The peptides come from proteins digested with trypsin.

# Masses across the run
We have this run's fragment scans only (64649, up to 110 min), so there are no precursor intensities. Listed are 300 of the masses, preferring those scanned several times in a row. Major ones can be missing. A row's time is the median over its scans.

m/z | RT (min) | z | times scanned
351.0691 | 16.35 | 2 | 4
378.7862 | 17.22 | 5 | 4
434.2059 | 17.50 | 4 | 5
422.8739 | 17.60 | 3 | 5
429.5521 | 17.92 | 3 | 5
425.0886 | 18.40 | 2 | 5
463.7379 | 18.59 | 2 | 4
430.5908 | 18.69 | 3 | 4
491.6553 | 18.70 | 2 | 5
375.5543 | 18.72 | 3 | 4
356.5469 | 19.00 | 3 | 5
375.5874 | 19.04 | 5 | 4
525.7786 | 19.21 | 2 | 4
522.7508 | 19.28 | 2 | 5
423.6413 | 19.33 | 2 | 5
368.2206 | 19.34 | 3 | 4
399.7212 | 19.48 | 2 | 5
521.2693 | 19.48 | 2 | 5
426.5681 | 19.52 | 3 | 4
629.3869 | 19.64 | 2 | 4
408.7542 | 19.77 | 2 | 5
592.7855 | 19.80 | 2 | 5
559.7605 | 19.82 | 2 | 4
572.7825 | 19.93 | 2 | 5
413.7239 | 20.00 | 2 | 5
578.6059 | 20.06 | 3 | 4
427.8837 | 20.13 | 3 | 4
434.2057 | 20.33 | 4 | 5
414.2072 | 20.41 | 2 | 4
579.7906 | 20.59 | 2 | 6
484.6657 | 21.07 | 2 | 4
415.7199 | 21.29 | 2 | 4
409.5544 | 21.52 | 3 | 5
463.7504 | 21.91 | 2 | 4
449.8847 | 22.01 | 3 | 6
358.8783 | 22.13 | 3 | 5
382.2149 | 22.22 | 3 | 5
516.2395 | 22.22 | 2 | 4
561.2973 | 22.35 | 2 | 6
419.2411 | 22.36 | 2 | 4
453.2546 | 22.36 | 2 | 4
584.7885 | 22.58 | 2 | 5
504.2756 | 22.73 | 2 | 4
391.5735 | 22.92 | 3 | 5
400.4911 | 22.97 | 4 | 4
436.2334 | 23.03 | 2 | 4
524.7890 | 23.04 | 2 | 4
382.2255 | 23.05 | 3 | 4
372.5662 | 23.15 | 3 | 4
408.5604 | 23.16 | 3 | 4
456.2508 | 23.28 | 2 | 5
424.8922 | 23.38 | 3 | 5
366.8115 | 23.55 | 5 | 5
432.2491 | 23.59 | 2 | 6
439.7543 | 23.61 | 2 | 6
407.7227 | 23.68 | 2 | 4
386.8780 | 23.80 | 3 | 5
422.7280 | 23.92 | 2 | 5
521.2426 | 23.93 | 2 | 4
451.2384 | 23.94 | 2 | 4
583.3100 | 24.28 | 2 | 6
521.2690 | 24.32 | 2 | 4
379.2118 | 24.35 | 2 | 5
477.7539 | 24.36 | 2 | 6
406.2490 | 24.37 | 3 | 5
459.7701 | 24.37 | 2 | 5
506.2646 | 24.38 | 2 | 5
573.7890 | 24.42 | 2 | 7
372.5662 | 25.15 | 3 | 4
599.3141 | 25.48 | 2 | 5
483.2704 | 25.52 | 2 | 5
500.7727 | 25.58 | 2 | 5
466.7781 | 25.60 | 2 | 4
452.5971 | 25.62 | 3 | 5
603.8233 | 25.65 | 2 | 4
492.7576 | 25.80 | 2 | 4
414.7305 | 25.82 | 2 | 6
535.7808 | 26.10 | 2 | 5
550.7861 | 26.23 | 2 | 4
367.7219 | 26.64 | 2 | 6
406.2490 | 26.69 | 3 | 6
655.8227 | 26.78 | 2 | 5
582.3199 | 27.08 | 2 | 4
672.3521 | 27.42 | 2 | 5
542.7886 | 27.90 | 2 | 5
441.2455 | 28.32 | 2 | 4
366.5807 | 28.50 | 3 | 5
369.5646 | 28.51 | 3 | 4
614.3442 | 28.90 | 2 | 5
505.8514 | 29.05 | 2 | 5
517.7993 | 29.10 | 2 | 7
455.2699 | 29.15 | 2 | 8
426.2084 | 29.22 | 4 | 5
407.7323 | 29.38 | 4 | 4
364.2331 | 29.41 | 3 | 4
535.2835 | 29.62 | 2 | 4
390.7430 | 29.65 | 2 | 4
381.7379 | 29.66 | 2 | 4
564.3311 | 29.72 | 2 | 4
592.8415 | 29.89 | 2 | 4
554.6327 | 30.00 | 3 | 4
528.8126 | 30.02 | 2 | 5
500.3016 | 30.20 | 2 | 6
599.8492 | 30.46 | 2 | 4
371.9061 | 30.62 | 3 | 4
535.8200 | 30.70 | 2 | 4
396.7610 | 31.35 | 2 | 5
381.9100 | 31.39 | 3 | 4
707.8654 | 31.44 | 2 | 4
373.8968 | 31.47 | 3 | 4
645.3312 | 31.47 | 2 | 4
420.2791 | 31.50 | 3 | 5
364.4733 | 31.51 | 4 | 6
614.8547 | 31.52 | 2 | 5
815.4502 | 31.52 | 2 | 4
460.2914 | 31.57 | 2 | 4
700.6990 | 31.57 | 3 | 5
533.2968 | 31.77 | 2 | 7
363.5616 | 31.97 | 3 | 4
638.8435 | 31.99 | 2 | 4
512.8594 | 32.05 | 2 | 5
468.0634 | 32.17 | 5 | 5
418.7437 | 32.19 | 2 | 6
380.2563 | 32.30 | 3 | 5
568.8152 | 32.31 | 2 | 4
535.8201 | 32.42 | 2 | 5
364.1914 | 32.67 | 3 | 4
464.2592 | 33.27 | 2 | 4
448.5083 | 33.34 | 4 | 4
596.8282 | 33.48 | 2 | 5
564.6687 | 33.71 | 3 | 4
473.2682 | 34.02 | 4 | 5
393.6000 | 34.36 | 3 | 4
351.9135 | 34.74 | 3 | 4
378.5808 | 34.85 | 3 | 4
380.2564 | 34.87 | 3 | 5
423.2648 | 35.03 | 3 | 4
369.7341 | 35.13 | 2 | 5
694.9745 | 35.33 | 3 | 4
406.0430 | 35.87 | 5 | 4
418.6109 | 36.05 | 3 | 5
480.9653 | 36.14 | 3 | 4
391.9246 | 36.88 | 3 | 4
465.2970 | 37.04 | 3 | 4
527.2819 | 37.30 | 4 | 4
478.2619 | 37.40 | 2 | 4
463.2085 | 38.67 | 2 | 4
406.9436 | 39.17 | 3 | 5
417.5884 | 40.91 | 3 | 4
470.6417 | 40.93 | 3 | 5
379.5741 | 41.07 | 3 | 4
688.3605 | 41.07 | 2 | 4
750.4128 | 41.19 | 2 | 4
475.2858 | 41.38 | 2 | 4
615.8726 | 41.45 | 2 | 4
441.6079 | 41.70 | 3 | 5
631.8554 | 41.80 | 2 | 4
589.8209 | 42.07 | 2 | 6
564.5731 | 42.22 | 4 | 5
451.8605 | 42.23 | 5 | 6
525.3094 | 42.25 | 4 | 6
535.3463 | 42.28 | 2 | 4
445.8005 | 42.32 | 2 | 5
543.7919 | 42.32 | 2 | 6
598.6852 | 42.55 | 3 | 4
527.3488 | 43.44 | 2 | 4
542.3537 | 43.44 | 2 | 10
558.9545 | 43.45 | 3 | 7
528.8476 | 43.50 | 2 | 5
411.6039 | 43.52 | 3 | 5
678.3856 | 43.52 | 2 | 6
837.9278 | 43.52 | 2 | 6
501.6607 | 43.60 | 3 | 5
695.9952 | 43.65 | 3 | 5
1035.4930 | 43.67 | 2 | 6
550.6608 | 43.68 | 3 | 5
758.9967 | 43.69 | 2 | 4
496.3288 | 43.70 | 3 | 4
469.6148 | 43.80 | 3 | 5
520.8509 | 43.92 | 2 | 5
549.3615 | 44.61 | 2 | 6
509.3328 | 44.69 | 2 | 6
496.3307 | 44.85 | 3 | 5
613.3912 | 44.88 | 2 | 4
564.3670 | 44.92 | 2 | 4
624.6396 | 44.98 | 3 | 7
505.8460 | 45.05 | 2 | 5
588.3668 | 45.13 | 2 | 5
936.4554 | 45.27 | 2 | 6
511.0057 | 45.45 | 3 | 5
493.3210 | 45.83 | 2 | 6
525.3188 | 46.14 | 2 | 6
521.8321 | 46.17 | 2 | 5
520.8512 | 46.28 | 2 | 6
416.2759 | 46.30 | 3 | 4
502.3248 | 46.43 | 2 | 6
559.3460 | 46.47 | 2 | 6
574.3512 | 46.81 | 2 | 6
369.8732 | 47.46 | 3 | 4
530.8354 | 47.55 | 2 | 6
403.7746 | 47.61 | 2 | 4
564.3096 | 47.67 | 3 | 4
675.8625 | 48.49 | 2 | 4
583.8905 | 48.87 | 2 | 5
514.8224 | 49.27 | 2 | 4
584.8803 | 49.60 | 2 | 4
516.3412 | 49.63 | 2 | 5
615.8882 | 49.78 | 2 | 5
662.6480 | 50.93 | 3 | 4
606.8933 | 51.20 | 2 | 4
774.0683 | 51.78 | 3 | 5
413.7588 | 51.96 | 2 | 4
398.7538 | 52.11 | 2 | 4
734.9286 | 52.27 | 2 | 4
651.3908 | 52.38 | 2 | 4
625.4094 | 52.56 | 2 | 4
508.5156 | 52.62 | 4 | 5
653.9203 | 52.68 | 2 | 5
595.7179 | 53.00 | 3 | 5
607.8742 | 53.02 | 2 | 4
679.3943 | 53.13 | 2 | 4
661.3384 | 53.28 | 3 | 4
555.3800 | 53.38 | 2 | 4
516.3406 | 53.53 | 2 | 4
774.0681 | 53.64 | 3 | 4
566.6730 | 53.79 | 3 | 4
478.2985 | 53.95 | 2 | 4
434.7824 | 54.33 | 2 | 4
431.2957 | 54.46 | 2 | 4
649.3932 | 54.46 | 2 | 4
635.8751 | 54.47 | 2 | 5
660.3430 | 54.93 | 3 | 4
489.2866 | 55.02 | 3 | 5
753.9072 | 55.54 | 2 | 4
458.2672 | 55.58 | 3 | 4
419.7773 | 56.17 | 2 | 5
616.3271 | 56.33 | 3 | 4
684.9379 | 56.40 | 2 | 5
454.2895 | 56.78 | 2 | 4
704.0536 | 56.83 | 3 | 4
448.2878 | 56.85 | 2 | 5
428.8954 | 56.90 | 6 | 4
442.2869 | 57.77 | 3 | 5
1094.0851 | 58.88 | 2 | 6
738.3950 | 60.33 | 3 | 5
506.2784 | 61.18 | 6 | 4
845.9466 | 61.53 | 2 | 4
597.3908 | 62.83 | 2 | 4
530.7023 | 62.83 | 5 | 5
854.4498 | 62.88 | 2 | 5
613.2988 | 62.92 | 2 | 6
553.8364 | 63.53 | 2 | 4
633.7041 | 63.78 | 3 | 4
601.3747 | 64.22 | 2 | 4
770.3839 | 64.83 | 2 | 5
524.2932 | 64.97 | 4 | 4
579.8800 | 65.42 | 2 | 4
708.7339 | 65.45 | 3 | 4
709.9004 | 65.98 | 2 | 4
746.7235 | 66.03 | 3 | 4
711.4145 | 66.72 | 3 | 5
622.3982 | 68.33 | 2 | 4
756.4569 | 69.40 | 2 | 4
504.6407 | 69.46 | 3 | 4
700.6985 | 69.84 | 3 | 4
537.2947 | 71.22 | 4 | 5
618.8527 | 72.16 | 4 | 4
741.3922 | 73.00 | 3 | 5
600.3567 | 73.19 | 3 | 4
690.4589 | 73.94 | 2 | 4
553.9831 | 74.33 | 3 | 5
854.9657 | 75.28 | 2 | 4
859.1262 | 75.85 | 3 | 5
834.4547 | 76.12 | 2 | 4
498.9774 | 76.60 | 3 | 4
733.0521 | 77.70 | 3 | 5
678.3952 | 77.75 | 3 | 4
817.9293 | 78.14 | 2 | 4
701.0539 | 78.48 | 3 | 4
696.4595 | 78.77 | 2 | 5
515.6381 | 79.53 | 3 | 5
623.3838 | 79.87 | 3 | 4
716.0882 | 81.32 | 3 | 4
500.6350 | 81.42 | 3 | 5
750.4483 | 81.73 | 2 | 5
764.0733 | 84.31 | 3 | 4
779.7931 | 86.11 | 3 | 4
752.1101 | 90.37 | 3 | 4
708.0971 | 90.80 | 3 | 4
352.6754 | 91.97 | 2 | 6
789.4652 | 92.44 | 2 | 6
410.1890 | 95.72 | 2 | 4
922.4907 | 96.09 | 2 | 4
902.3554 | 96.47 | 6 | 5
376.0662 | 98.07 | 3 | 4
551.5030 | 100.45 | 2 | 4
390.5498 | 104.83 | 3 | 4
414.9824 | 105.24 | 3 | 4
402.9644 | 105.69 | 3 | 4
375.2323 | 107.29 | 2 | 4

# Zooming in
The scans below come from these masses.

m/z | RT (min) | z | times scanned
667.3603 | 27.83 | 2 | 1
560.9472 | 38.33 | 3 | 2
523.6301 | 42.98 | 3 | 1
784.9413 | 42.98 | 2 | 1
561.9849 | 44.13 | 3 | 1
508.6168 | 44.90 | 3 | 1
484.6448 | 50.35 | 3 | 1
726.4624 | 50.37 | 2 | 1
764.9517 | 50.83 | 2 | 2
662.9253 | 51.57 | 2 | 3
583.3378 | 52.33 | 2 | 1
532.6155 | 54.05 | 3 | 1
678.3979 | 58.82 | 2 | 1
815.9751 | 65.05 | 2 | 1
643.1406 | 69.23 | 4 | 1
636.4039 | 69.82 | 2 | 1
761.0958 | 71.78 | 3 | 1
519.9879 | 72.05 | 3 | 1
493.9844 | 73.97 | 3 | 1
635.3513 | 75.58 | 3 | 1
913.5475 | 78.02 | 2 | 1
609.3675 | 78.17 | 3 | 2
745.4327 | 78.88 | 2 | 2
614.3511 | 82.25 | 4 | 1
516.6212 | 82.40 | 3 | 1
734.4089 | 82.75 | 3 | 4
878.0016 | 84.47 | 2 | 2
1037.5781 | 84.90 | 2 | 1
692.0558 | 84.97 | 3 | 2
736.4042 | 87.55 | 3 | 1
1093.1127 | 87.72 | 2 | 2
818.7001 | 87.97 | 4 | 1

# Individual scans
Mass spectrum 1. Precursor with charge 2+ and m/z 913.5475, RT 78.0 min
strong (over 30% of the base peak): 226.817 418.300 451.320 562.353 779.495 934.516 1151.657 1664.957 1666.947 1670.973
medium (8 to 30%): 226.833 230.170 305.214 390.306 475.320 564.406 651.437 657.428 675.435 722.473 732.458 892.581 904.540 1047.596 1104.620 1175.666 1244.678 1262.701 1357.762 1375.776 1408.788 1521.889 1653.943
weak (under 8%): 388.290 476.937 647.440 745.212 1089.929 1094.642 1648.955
Potential peptides:
* [+304.2071]-LGSIGSDLGASIK[+304.2071], confident
Annotation: 305.214 [tag ion], 390.306 [a1+], 418.300 [b1+], 451.320 [y1+], 475.320 [b2+], 562.353 [b3+], 564.406 [y2+], 647.440 [a4+], 651.437 [y3+], 657.428 [b4-H2O+], 675.435 [b4+], 722.473 [y4+], 732.458 [b5+], 779.495 [y5+], 892.581 [y6+], 904.540 [p-H2O++], 934.516 [b7+], 1047.596 [b8+], 1094.642 [y8+], 1104.620 [b9+], 1151.657 [y9+], 1175.666 [b10+], 1244.678 [b11-H2O+], 1262.701 [b11+], 1357.762 [b12-H2O+], 1375.776 [b12+], 1408.788 [y12+]

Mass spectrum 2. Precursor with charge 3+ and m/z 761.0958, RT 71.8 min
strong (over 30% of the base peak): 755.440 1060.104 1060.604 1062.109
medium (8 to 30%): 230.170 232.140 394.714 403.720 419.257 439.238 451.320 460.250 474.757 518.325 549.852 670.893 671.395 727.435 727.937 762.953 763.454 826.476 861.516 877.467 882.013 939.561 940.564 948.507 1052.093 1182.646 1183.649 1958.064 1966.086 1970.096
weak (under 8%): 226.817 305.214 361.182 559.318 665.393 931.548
Potential peptides:
* [+304.2071]-GSGNSVAALLGNSNGNLK[+304.2071], tentative
Annotation: 305.214 [tag ion], 451.320 [y1+], 877.467 [b7+], 948.507 [b8+]
Likely interfering peptide: [+304.2071]-NVFK[+304.2071]NEIAPVVVEGR/3 at m/z 760.45, with 232.140 [y2+], 361.182 [y3+], 460.250 [y4+], 518.325 [b2+], 559.318 [y5+], 665.393 [b3+], 755.440 [y7+], 826.476 [y8+], 939.561 [y9+], 1182.646 [y11+]

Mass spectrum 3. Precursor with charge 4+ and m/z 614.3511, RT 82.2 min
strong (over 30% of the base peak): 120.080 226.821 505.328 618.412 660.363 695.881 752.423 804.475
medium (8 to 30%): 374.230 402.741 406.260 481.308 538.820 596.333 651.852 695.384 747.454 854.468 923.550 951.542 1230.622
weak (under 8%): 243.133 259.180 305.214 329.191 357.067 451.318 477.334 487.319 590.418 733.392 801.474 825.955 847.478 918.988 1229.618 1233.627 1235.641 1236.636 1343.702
Potential peptides:
* [+304.2071]-TVLEGFLAQDDSLK[+304.2071]GPR, confident
Annotation: 120.080 [immonium F], 243.133 [LE internal], 305.214 [tag ion], 329.191 [y3+], 406.260 [b1+], 477.334 [a2+], 481.308 [y6++], 487.319 [b2-H2O+], 505.328 [b2+], 538.820 [y7++], 590.418 [a3+], 596.333 [y8++], 618.412 [b3+], 651.852 [y9-NH3++], 660.363 [y9++], 695.881 [y10++], 747.454 [b4+], 752.423 [y11++], 804.475 [b5+], 825.955 [y12++], 854.468 [y13++], 918.988 [y14++], 923.550 [a6+], 951.542 [b6+]

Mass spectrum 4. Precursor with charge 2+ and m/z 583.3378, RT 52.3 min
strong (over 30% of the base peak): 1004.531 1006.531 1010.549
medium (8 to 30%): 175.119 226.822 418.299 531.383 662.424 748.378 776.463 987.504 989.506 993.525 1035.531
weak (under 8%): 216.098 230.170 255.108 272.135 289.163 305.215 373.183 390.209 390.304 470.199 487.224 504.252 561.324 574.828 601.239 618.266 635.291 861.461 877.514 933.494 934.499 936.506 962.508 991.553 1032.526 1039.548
Potential peptides:
* [+304.2071]-LIMNTNR, confident
Annotation: 175.119 [y1+], 272.135 [y2-NH3+], 289.163 [y2+], 305.215 [tag ion], 373.183 [y3-NH3+], 390.209 [y3+], 390.304 [a1+], 418.299 [b1+], 487.224 [y4-NH3+], 504.252 [y4+], 531.383 [b2+], 574.828 [p-NH3++], 618.266 [y5-NH3+], 635.291 [y5+], 662.424 [b3+], 748.378 [y6+], 776.463 [b4+], 877.514 [b5+], 991.553 [b6+]

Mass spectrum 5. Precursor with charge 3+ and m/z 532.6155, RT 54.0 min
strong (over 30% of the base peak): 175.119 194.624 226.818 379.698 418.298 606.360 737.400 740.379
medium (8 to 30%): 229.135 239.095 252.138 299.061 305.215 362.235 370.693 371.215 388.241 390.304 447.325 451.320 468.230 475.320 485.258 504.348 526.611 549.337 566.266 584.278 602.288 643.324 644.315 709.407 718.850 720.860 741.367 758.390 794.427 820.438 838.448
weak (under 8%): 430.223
Potential peptides:
* [+304.2071]-LMGMTPTGN[+0.9840]GRR, confident
Annotation: 175.119 [y1+], 194.624 [y3++], 252.138 [y4++], 305.215 [tag ion], 370.693 [y7-H2O++], 371.215 [y3-NH3+], 379.698 [y7++], 388.241 [y3+], 390.304 [a1+], 418.298 [b1+], 430.223 [y8++], 485.258 [y4-H2O+], 526.611 [p-H2O+++], 549.337 [b2+], 584.278 [PTGN[+0.9840]GR internal], 606.360 [b3+], 643.324 [y6-H2O+], 644.315 [y6-NH3+], 709.407 [a4+], 737.400 [b4+], 740.379 [y7-H2O+], 741.367 [y7-NH3+], 758.390 [y7+], 820.438 [b5-H2O+], 838.448 [b5+]

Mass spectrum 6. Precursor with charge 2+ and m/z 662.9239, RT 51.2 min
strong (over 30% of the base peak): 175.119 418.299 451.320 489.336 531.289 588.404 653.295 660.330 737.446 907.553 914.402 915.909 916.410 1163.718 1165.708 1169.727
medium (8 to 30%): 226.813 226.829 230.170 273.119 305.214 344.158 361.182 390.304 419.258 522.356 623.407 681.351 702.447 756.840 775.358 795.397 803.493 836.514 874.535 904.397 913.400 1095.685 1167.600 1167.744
Potential peptides:
* [+304.2071]-IAVNTAK[+304.2071], confident
Annotation: 305.214 [tag ion], 390.304 [a1+], 418.299 [b1+], 451.320 [y1+], 489.336 [b2+], 522.356 [y2+], 588.404 [b3+], 623.407 [y3+], 702.447 [b4+], 737.446 [y4+], 803.493 [b5+], 836.514 [y5+], 874.535 [b6+], 907.553 [y6+]
Likely interfering peptide: [+304.2071]-NFDNMREDEGLADR/3 at m/z 662.65, with 175.119 [y1+], 361.182 [y3+], 531.289 [y5+], 660.330 [y6+], 681.351 [b3+], 775.358 [y7+], 795.397 [b4+], 904.397 [y8+]

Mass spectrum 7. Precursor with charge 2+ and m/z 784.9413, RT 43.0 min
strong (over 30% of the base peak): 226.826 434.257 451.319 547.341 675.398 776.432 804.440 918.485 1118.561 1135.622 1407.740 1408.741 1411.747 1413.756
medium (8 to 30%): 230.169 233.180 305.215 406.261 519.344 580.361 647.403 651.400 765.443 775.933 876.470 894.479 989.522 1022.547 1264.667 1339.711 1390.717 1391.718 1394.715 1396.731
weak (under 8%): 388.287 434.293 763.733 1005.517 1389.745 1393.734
Potential peptides:
* [+304.2071]-ELQENAEK[+304.2071], confident
Annotation: 305.215 [tag ion], 406.261 [a1+], 434.257 [b1+], 434.293 [y1-NH3+], 451.319 [y1+], 519.344 [a2+], 547.341 [b2+], 580.361 [y2+], 647.403 [a3+], 651.400 [y3+], 675.398 [b3+], 765.443 [y4+], 775.933 [p-H2O++], 776.432 [p-NH3++], 804.440 [b4+], 876.470 [y5-H2O+], 894.479 [y5+], 918.485 [b5+], 989.522 [b6+], 1005.517 [y6-NH3+], 1022.547 [y6+], 1118.561 [b7+], 1135.622 [y7+]

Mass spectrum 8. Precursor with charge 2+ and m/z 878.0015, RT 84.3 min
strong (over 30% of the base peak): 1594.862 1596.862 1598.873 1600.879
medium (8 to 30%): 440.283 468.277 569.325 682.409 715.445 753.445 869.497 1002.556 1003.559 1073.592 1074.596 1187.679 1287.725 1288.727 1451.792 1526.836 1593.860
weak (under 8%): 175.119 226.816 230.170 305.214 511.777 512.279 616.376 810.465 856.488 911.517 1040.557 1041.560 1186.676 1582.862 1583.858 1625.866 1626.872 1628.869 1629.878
Potential peptides:
* [+304.2071]-YTLAGTEVSALLGR, confident
Annotation: 175.119 [y1+], 305.214 [tag ion], 440.283 [a1+], 468.277 [b1+], 569.325 [b2+], 616.376 [y6+], 682.409 [b3+], 715.445 [y7+], 753.445 [b4+], 810.465 [b5+], 911.517 [b6+], 1002.556 [y10+], 1003.559 [y10+ M+1], 1040.557 [b7+], 1041.560 [b7+ M+1], 1073.592 [y11+], 1186.676 [y12+], 1287.725 [y13+]

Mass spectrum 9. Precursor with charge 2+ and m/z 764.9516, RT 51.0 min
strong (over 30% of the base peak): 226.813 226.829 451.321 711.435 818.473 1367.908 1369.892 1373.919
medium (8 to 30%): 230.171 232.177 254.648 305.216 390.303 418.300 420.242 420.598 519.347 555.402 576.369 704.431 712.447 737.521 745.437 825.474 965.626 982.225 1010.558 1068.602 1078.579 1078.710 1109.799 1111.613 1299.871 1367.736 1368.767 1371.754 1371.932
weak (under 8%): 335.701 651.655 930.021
Potential peptides:
* [+304.2071]-ITGQNPYK[+304.2071], confident
Annotation: 305.216 [tag ion], 390.303 [a1+], 418.300 [b1+], 451.321 [y1+], 519.347 [b2+], 576.369 [b3+], 704.431 [b4+], 711.435 [y3+], 818.473 [b5+], 825.474 [y4+], 1010.558 [y6+], 1078.579 [b7+], 1111.613 [y7+]

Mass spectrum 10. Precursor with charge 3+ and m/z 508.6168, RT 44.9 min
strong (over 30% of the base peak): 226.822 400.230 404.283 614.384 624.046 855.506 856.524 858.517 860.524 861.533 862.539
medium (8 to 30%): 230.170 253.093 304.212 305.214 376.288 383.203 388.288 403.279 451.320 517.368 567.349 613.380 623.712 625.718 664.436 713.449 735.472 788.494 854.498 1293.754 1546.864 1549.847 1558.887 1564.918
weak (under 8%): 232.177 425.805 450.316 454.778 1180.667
Potential peptides:
* [+304.2071]-VLFAHHDPGAR, confident
Annotation: 305.214 [tag ion], 376.288 [a1+], 383.203 [y4-NH3+], 400.230 [y4+], 404.283 [b1+], 517.368 [b2+], 664.436 [b3+], 735.472 [b4+]

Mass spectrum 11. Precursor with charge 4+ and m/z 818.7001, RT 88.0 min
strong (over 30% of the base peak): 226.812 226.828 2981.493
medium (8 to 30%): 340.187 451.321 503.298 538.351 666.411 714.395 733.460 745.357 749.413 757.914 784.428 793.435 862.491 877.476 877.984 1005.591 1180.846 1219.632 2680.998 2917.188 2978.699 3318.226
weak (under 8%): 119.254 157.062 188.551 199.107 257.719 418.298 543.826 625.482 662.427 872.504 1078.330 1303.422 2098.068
Potential peptides:
* [+304.2071]-LGFAIAHALDNSAPAVDGIEPELQSK[+304.2071], fairly confident
Annotation: 340.187 [IEP internal], 418.298 [b1+], 451.321 [y1+], 503.298 [y6++], 538.351 [y2+], 666.411 [y3+], 714.395 [b11++], 749.413 [b12-NH3++], 757.914 [b12++], 784.428 [b13-H2O++], 793.435 [b13++], 877.476 [b15++], 877.984 [b15++ M+1], 1005.591 [y6+]

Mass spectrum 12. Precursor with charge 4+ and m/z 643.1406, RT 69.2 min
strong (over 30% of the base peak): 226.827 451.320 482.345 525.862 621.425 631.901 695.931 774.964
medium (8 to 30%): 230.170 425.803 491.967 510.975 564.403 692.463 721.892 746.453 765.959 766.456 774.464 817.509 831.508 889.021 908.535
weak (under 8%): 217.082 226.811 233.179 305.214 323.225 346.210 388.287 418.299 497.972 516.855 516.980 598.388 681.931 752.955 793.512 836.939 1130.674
Potential peptides:
* [+304.2071]-IK[+304.2071]ISPDQTGIDTAGIK[+304.2071], confident
Annotation: 217.082 [DT internal], 305.214 [tag ion], 418.299 [b1+], 425.803 [b2++], 451.320 [y1+], 482.345 [b3++], 516.855 [b4-H2O++], 525.862 [b4++], 564.403 [y2+], 621.425 [y3+], 631.901 [b6++], 692.463 [y4+], 695.931 [b7++], 746.453 [b8++], 765.959 [b9-H2O++], 766.456 [b9-NH3++], 774.964 [b9++], 793.512 [y5+], 831.508 [b10++], 889.021 [b11++], 908.535 [y6+]

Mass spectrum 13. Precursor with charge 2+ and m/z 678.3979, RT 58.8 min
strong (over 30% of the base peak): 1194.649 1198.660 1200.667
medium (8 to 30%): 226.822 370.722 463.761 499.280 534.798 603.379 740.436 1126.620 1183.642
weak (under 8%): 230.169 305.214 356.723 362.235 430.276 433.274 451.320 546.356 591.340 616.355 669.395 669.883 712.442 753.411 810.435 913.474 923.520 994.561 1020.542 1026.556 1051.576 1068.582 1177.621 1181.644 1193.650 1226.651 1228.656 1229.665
Potential peptides:
* [+304.2071]-GALGHWAAIR, confident
Annotation: 305.214 [tag ion], 362.235 [b1+], 370.722 [b5++], 430.276 [y4+], 433.274 [b2+], 463.761 [b6++], 499.280 [b7++], 534.798 [b8++], 546.356 [b3+], 591.340 [b9++], 603.379 [b4+], 616.355 [y5+], 669.395 [p-H2O++], 669.883 [p-NH3++], 712.442 [a5+], 740.436 [b5+], 753.411 [y6+], 810.435 [y7+], 923.520 [y8+], 994.561 [y9+], 1068.582 [b8+]

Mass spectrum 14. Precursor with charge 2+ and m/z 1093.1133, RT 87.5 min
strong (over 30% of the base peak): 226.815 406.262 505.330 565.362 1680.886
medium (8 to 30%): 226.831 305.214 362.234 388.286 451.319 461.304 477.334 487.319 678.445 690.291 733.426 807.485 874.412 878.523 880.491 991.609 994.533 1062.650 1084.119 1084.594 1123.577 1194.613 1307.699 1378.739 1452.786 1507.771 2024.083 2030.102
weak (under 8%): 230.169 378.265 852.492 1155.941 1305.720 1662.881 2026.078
Potential peptides:
* [+304.2071]-TVPMFNEALAELNK[+304.2071], confident
Annotation: 305.214 [tag ion], 378.265 [a1+], 406.262 [b1+], 451.319 [y1+], 477.334 [a2+], 487.319 [b2-H2O+], 505.330 [b2+], 565.362 [y2+], 678.445 [y3+], 690.291 [PMFNEA internal], 733.426 [b4+], 807.485 [y4+], 852.492 [a5+], 878.523 [y5+], 880.491 [b5+], 991.609 [y6+], 994.533 [b6+], 1062.650 [y7+], 1084.594 [p-NH3++], 1123.577 [b7+], 1194.613 [b8+], 1305.720 [y9+], 1307.699 [b9+], 1378.739 [b10+], 1452.786 [y10+], 1507.771 [b11+], 1662.881 [y12-H2O+], 1680.886 [y12+]

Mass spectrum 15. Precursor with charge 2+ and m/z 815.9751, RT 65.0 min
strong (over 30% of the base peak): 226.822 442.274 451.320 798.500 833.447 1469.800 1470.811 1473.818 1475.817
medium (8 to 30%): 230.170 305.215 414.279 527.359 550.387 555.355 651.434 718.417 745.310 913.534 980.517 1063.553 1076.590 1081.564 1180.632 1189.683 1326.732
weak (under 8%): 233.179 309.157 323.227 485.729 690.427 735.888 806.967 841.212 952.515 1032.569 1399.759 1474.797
Potential peptides:
* [+304.2071]-HLYDFTVK[+304.2071], confident
Annotation: 305.215 [tag ion], 414.279 [a1+], 442.274 [b1+], 451.320 [y1+], 527.359 [a2+], 550.387 [y2+], 555.355 [b2+], 651.434 [y3+], 690.427 [a3+], 718.417 [b3+], 798.500 [y4+], 806.967 [p-H2O++], 833.447 [b4+], 913.534 [y5+], 952.515 [a5+], 980.517 [b5+], 1063.553 [b6-H2O+], 1076.590 [y6+], 1081.564 [b6+], 1180.632 [b7+], 1189.683 [y7+]

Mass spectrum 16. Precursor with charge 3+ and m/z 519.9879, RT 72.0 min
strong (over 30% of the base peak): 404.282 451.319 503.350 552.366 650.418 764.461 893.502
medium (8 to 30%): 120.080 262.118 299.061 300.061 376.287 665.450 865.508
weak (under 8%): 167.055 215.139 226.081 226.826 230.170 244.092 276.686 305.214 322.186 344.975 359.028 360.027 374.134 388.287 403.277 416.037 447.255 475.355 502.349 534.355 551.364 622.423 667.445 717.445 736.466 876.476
Potential peptides:
* [+304.2071]-VVFNEITK[+304.2071], confident
Annotation: 120.080 [immonium F], 215.139 [IT internal], 226.081 [NE-H2O internal], 244.092 [NE internal], 262.118 [FN internal], 276.686 [y2++], 305.214 [tag ion], 376.287 [a1+], 404.282 [b1+], 451.319 [y1+], 475.355 [a2+], 503.350 [b2+], 534.355 [y2-H2O+], 552.366 [y2+], 622.423 [a3+], 650.418 [b3+], 665.450 [y3+], 736.466 [a4+], 764.461 [b4+], 865.508 [a5+], 876.476 [b5-NH3+], 893.502 [b5+]

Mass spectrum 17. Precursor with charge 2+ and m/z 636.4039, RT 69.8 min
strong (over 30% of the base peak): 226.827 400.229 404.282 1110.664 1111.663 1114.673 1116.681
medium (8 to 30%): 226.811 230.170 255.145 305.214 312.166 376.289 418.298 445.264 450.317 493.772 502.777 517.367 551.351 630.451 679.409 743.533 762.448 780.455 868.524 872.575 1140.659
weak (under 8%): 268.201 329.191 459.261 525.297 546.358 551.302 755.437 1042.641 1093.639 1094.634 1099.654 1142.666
Potential peptides:
* [+304.2071]-VILIEAGPR, leaning
* [+304.2071]-VLLIEAGPR, doubtful
Mass alone cannot separate the I and L versions.
Annotation for the leading candidate: 255.145 [y2-NH3+], 305.214 [tag ion], 312.166 [y3-NH3+], 329.191 [y3+], 376.289 [a1+], 400.229 [y4+], 404.282 [b1+], 517.367 [b2+], 630.451 [b3+], 743.533 [b4+], 755.437 [y7+], 868.524 [y8+], 872.575 [b5+]

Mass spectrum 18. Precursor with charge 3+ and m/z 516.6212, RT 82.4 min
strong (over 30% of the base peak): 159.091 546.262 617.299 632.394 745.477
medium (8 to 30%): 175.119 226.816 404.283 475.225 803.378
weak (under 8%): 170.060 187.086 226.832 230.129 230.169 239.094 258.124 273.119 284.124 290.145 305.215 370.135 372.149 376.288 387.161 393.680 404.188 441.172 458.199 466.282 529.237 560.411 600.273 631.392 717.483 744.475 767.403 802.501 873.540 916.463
Potential peptides:
* [+304.2071]-VIDIWAAANDR, confident
Annotation: 159.091 [immonium W], 175.119 [y1+], 230.129 [WA-CO internal], 258.124 [WA internal], 273.119 [y2-NH3+], 290.145 [y2+], 305.215 [tag ion], 372.149 [AAND internal], 376.288 [a1+], 387.161 [y3-NH3+], 393.680 [y7-NH3++], 404.188 [y3+], 404.283 [b1+], 458.199 [y4-NH3+], 475.225 [y4+], 529.237 [y5-NH3+], 546.262 [y5+], 600.273 [y6-NH3+], 617.299 [y6+], 632.394 [b3+], 717.483 [a4+], 745.477 [b4+], 803.378 [y7+], 916.463 [y8+]

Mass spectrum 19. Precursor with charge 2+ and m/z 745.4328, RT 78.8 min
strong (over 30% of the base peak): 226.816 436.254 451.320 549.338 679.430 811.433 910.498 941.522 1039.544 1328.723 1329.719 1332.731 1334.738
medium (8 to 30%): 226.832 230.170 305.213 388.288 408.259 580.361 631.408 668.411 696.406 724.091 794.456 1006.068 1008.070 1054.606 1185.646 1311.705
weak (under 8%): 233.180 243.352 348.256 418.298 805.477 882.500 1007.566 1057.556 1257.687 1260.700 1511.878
Potential peptides:
* [+304.2071]-MLFDVEK[+304.2071], confident
Annotation: 305.213 [tag ion], 408.259 [a1+], 436.254 [b1+], 451.320 [y1+], 549.338 [b2+], 580.361 [y2+], 668.411 [a3+], 679.430 [y3+], 696.406 [b3+], 794.456 [y4+], 811.433 [b4+], 882.500 [a5+], 910.498 [b5+], 941.522 [y5+], 1039.544 [b6+], 1054.606 [y6+]

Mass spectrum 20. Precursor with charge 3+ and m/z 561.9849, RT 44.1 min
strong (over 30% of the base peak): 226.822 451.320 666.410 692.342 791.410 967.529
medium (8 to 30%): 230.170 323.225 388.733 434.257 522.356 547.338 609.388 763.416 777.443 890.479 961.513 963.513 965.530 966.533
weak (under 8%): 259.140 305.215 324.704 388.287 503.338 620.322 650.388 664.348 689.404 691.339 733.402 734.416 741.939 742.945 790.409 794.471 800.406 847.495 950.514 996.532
Potential peptides:
* [+304.2071]-EEEVVQGSAK[+304.2071], confident
Annotation: 305.215 [tag ion], 324.704 [y4-H2O++], 388.733 [y5-H2O++], 434.257 [b1+], 451.320 [y1+], 522.356 [y2+], 609.388 [y3+], 664.348 [a3+], 666.410 [y4+], 692.342 [b3+], 763.416 [a4+], 777.443 [y5-NH3+], 791.410 [b4+], 794.471 [y5+], 890.479 [b5+]

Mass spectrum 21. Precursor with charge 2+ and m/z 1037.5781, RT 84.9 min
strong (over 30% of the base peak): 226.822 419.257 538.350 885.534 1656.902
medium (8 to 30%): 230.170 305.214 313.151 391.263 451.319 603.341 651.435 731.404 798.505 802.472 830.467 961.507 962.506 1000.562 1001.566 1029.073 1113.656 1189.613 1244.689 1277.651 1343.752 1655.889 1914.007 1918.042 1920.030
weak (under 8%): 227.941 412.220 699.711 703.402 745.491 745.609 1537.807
Potential peptides:
* [+304.2071]-NPSQVMLDSFISK[+304.2071], confident
Annotation: 305.214 [tag ion], 313.151 [PSQ internal], 391.263 [a1+], 412.220 [PSQV internal], 419.257 [b1+], 451.319 [y1+], 538.350 [y2+], 603.341 [b3+], 651.435 [y3+], 703.402 [a4+], 731.404 [b4+], 798.505 [y4+], 802.472 [a5+], 830.467 [b5+], 885.534 [y5+], 961.507 [b6+], 1000.562 [y6+], 1001.566 [y6+ M+1], 1189.613 [b8+], 1244.689 [y8+], 1343.752 [y9+], 1655.889 [y12+]

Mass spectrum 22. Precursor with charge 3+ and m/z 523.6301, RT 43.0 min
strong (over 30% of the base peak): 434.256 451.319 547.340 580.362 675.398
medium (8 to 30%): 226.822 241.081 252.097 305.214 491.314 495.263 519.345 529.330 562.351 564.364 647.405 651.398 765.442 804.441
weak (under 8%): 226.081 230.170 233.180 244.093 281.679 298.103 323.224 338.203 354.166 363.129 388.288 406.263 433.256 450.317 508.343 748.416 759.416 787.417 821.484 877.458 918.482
Same neutral mass as scan 7, at another charge and at about the same time. The peaks in common include scan 7's b2+, b3+, b4+, b5+, y1+, y2+, y3+ and y4+.
Potential peptides:
* [+304.2071]-ELQENAEK[+304.2071], confident
Annotation: 226.081 [EN-H2O internal], 244.093 [EN internal], 281.679 [y2-H2O++], 305.214 [tag ion], 406.263 [a1+], 434.256 [b1+], 451.319 [y1+], 519.345 [a2+], 529.330 [b2-H2O+], 547.340 [b2+], 562.351 [y2-H2O+], 580.362 [y2+], 647.405 [a3+], 651.398 [y3+], 675.398 [b3+], 748.416 [y4-NH3+], 765.442 [y4+], 787.417 [b4-NH3+], 804.441 [b4+], 877.458 [y5-NH3+], 918.482 [b5+]

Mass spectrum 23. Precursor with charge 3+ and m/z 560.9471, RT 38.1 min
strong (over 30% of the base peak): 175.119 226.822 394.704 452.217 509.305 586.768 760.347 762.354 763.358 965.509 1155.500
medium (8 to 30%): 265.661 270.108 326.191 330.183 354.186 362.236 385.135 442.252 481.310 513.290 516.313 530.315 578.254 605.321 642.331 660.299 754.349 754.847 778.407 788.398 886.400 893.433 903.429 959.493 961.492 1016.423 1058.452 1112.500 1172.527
Potential peptides:
* [+304.2071]-GFPGDDEEAQRR, confident
Annotation: 175.119 [y1+], 265.661 [y4++], 270.108 [PGD internal], 330.183 [y5++], 362.236 [b1+], 385.135 [PGDD internal], 394.704 [y6++], 442.252 [y3-NH3+], 452.217 [y7++], 481.310 [a2+], 509.305 [b2+], 513.290 [y4-NH3+], 530.315 [y4+], 578.254 [y10-NH3++], 586.768 [y10++], 642.331 [y5-NH3+], 660.299 [y11++], 778.407 [b5+], 788.398 [y6+], 886.400 [y7-NH3+], 893.433 [b6+], 903.429 [y7+], 1058.452 [y9-NH3+], 1155.500 [y10-NH3+], 1172.527 [y10+]

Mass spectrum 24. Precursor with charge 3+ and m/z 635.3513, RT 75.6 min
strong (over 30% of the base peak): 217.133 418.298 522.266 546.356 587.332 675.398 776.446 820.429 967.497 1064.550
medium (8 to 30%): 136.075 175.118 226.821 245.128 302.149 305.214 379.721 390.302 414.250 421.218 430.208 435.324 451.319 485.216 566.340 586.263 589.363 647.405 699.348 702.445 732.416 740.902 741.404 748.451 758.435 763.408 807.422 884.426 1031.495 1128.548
Potential peptides:
* [+304.2071]-VANIYDSLHPAMLR, fairly confident
Annotation: 136.075 [immonium Y], 175.118 [y1+], 305.214 [tag ion], 587.332 [y5+], 589.363 [b3+], 702.445 [b4+]
Likely interfering peptide: [+304.2071]-LQETPFGQLTYM[+15.9949]R/3 at m/z 635.33, with 485.216 [y3+], 546.356 [b2+], 586.263 [y4+], 675.398 [b3+], 699.348 [y5+], 776.446 [b4+], 884.426 [y7+], 1031.495 [y8+], 1128.548 [y9+]

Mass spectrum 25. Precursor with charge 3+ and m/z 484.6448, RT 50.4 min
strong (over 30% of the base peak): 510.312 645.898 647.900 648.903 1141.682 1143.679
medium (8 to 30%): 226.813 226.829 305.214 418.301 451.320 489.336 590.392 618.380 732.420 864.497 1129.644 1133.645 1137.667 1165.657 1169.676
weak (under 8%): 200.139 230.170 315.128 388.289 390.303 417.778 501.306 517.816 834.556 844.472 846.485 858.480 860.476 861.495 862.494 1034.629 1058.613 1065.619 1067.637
Potential peptides:
* [+304.2071]-LAENLRK[+304.2071], confident
Annotation: 305.214 [tag ion], 390.303 [a1+], 417.778 [y4++], 418.301 [b1+], 451.320 [y1+], 489.336 [b2+], 501.306 [b6++], 517.816 [y6++], 590.392 [a3+], 618.380 [b3+], 732.420 [b4+], 834.556 [y4+], 1034.629 [y6+]

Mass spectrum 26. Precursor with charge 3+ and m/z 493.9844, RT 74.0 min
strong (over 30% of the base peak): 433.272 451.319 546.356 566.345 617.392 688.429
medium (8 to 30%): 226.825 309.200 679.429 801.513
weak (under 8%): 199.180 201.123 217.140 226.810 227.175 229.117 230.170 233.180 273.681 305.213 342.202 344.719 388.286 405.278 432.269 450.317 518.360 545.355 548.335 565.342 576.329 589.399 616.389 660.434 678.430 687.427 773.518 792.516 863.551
Potential peptides:
* [+304.2071]-QIAALIDK[+304.2071], confident
Annotation: 199.180 [LI-CO internal], 201.123 [ID-CO internal], 227.175 [LI internal], 229.117 [ID internal], 305.213 [tag ion], 342.202 [LID internal], 405.278 [a1+], 433.272 [b1+], 451.319 [y1+], 518.360 [a2+], 546.356 [b2+], 548.335 [y2-H2O+], 566.345 [y2+], 589.399 [a3+], 617.392 [b3+], 660.434 [a4+], 679.429 [y3+], 688.429 [b4+], 773.518 [a5+], 792.516 [y4+], 801.513 [b5+], 863.551 [y5+]

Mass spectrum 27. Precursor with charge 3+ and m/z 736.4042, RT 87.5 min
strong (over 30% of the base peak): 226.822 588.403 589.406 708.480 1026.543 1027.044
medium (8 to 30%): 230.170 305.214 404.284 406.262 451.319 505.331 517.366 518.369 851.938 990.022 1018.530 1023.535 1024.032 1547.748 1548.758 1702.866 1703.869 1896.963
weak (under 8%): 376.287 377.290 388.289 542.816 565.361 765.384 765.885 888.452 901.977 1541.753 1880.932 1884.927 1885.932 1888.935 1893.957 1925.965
Potential peptides:
* [+304.2071]-TVPMFNEALAELNK[+304.2071] + a sodium ion in place of a proton (+21.982 Da) (site open), tentative
Annotation: 305.214 [tag ion], 406.262 [b1+], 451.319 [y1+], 505.331 [b2+], 542.816 [y7++], 565.361 [y2+], 851.938 [y12++], 1702.866 [y12+], 1703.869 [y12+ M+1]

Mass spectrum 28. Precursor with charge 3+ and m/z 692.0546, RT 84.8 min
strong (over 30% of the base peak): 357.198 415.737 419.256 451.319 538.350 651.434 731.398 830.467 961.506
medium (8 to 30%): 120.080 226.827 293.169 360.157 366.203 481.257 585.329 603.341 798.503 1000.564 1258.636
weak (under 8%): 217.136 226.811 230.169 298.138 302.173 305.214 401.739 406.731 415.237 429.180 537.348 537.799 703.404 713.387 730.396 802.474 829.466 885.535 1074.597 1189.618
The same neutral mass as scan 21, at another charge and at about the same time. Recurring here: scan 21's b6+, b8+, y1+, y2+, y3+, y4+, y5+ and y6+.
Potential peptides:
* [+304.2071]-NPSQVMLDSFISK[+304.2071], confident
Annotation: 120.080 [immonium F], 305.214 [tag ion], 360.157 [MLD internal], 419.256 [b1+], 451.319 [y1+], 538.350 [y2+], 585.329 [b3-H2O+], 603.341 [b3+], 651.434 [y3+], 703.404 [a4+], 713.387 [b4-H2O+], 731.398 [b4+], 798.503 [y4+], 802.474 [a5+], 830.467 [b5+], 885.535 [y5+], 961.506 [b6+], 1000.564 [y6+], 1074.597 [b7+], 1189.618 [b8+], 1258.636 [b9-H2O+]

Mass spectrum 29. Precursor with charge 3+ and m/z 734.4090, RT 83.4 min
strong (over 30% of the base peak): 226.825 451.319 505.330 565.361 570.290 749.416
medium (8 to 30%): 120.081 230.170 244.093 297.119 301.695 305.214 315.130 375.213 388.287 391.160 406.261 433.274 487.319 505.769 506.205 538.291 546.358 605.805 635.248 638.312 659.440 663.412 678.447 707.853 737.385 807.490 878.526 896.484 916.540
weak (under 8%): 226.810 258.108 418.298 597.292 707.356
Compared with scan 14, the neutral mass is about 15.99 Da heavier. Recurring here: that scan's b1+, b2+, y1+, y2+, y3+, y4+ and y5+. Moved by the same mass: that scan's b4+ to 749.416, b5+ to 896.484.
Potential peptides:
* [+304.2071]-TVPM[+15.9949]FNEALAELNK[+304.2071], confident
Annotation: 120.081 [immonium F], 244.093 [NE internal], 297.119 [NEA-H2O internal], 305.214 [tag ion], 315.130 [NEA internal], 391.160 [FNE internal], 406.261 [b1+], 451.319 [y1+], 487.319 [b2-H2O+], 505.330 [b2+], 506.205 [PM[+15.9949]FN internal], 565.361 [y2+], 635.248 [PM[+15.9949]FNE internal], 678.447 [y3+], 749.416 [b4+], 807.490 [y4+], 878.526 [y5+], 896.484 [b5+]

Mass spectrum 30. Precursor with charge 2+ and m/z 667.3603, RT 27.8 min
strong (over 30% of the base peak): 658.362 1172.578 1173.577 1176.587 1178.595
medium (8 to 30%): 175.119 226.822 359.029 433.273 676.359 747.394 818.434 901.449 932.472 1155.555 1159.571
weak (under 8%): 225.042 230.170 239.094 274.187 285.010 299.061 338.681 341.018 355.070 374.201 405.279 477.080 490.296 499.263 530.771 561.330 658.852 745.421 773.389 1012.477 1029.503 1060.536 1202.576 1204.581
Potential peptides:
* [+304.2071]-QGADAANQVR, confident
Annotation: 175.119 [y1+], 274.187 [y2+], 405.279 [a1+], 433.273 [b1+], 490.296 [b2+], 499.263 [y4-NH3+], 561.330 [b3+], 658.362 [y6+], 658.852 [p-NH3++], 676.359 [b4+], 747.394 [b5+], 773.389 [y7+], 818.434 [b6+], 901.449 [y9+], 932.472 [b7+], 1060.536 [b8+]

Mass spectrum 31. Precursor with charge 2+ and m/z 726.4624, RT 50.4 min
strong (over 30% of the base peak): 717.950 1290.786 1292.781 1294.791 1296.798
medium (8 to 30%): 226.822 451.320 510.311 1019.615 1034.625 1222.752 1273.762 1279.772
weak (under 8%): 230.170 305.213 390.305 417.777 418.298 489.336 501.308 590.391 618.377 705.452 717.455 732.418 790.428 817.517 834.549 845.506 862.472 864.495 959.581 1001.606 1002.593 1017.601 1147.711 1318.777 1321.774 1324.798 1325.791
Same neutral mass as scan 25, at another charge and at about the same time. Recurring here: that scan's b2+, b3+, b4+, b6++, y1+, y4+, y4++ and y6+.
Potential peptides:
* [+304.2071]-LAENLRK[+304.2071], confident
Annotation: 305.213 [tag ion], 390.305 [a1+], 417.777 [y4++], 418.298 [b1+], 451.320 [y1+], 489.336 [b2+], 501.308 [b6++], 618.377 [b3+], 717.455 [p-H2O++], 717.950 [p-NH3++], 732.418 [b4+], 817.517 [y4-NH3+], 834.549 [y4+], 845.506 [b5+], 1001.606 [b6+], 1017.601 [y6-NH3+], 1034.625 [y6+]

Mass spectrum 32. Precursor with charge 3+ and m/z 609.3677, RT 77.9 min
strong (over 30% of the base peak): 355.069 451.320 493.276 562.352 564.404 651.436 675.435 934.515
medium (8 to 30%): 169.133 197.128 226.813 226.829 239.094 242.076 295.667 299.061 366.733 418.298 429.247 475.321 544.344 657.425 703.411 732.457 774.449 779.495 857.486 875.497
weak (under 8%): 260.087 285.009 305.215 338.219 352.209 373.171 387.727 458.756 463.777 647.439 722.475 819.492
The same neutral mass as scan 1, at another charge and at about the same time. Recurring here: that scan's b4+, b5+, b7+, y1+, y2+, y3+, y4+ and y5+.
Potential peptides:
* [+304.2071]-LGSIGSDLGASIK[+304.2071], confident
Annotation: 242.076 [GSD-H2O internal], 260.087 [GSD internal], 305.215 [tag ion], 373.171 [IGSD internal], 418.298 [b1+], 451.320 [y1+], 475.321 [b2+], 544.344 [b3-H2O+], 562.352 [b3+], 564.404 [y2+], 647.439 [a4+], 651.436 [y3+], 657.425 [b4-H2O+], 675.435 [b4+], 722.475 [y4+], 732.457 [b5+], 779.495 [y5+], 819.492 [b6+], 934.515 [b7+]

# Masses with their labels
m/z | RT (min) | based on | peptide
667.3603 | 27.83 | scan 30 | [+304.2071]-QGADAANQVR
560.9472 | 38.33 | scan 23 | [+304.2071]-GFPGDDEEAQRR
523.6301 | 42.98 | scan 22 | [+304.2071]-ELQENAEK[+304.2071]
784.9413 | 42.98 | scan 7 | [+304.2071]-ELQENAEK[+304.2071]
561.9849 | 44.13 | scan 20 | [+304.2071]-EEEVVQGSAK[+304.2071]
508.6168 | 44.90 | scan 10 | [+304.2071]-VLFAHHDPGAR
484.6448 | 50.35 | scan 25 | [+304.2071]-LAENLRK[+304.2071]
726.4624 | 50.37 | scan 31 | [+304.2071]-LAENLRK[+304.2071]
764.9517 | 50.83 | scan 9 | [+304.2071]-ITGQNPYK[+304.2071]
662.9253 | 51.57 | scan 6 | [+304.2071]-IAVNTAK[+304.2071]
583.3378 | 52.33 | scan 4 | [+304.2071]-LIMNTNR
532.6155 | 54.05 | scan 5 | [+304.2071]-LMGMTPTGN[+0.9840]GRR
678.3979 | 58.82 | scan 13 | [+304.2071]-GALGHWAAIR
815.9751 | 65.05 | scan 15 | [+304.2071]-HLYDFTVK[+304.2071]
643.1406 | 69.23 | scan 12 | [+304.2071]-IK[+304.2071]ISPDQTGIDTAGIK[+304.2071]
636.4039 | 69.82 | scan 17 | [+304.2071]-VILIEAGPR (I or L uncertain)
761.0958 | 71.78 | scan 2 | [+304.2071]-GSGNSVAALLGNSNGNLK[+304.2071] (uncertain)
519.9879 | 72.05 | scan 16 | [+304.2071]-VVFNEITK[+304.2071]
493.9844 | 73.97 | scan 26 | [+304.2071]-QIAALIDK[+304.2071]
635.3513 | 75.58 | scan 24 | [+304.2071]-VANIYDSLHPAMLR
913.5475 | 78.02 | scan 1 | [+304.2071]-LGSIGSDLGASIK[+304.2071]
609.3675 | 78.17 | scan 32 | [+304.2071]-LGSIGSDLGASIK[+304.2071]
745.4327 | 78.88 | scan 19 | [+304.2071]-MLFDVEK[+304.2071]
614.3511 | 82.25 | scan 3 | [+304.2071]-TVLEGFLAQDDSLK[+304.2071]GPR
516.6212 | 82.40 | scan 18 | [+304.2071]-VIDIWAAANDR
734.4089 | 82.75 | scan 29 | [+304.2071]-TVPM[+15.9949]FNEALAELNK[+304.2071]
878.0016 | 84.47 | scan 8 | [+304.2071]-YTLAGTEVSALLGR
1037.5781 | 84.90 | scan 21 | [+304.2071]-NPSQVMLDSFISK[+304.2071]
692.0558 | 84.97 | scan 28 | [+304.2071]-NPSQVMLDSFISK[+304.2071]
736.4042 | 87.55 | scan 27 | [+304.2071]-TVPMFNEALAELNK[+304.2071] and a sodium ion in place of a proton (+21.982 Da), position not fixed by the fragments (only a guess)
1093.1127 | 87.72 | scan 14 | [+304.2071]-TVPMFNEALAELNK[+304.2071]
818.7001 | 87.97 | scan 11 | [+304.2071]-LGFAIAHALDNSAPAVDGIEPELQSK[+304.2071]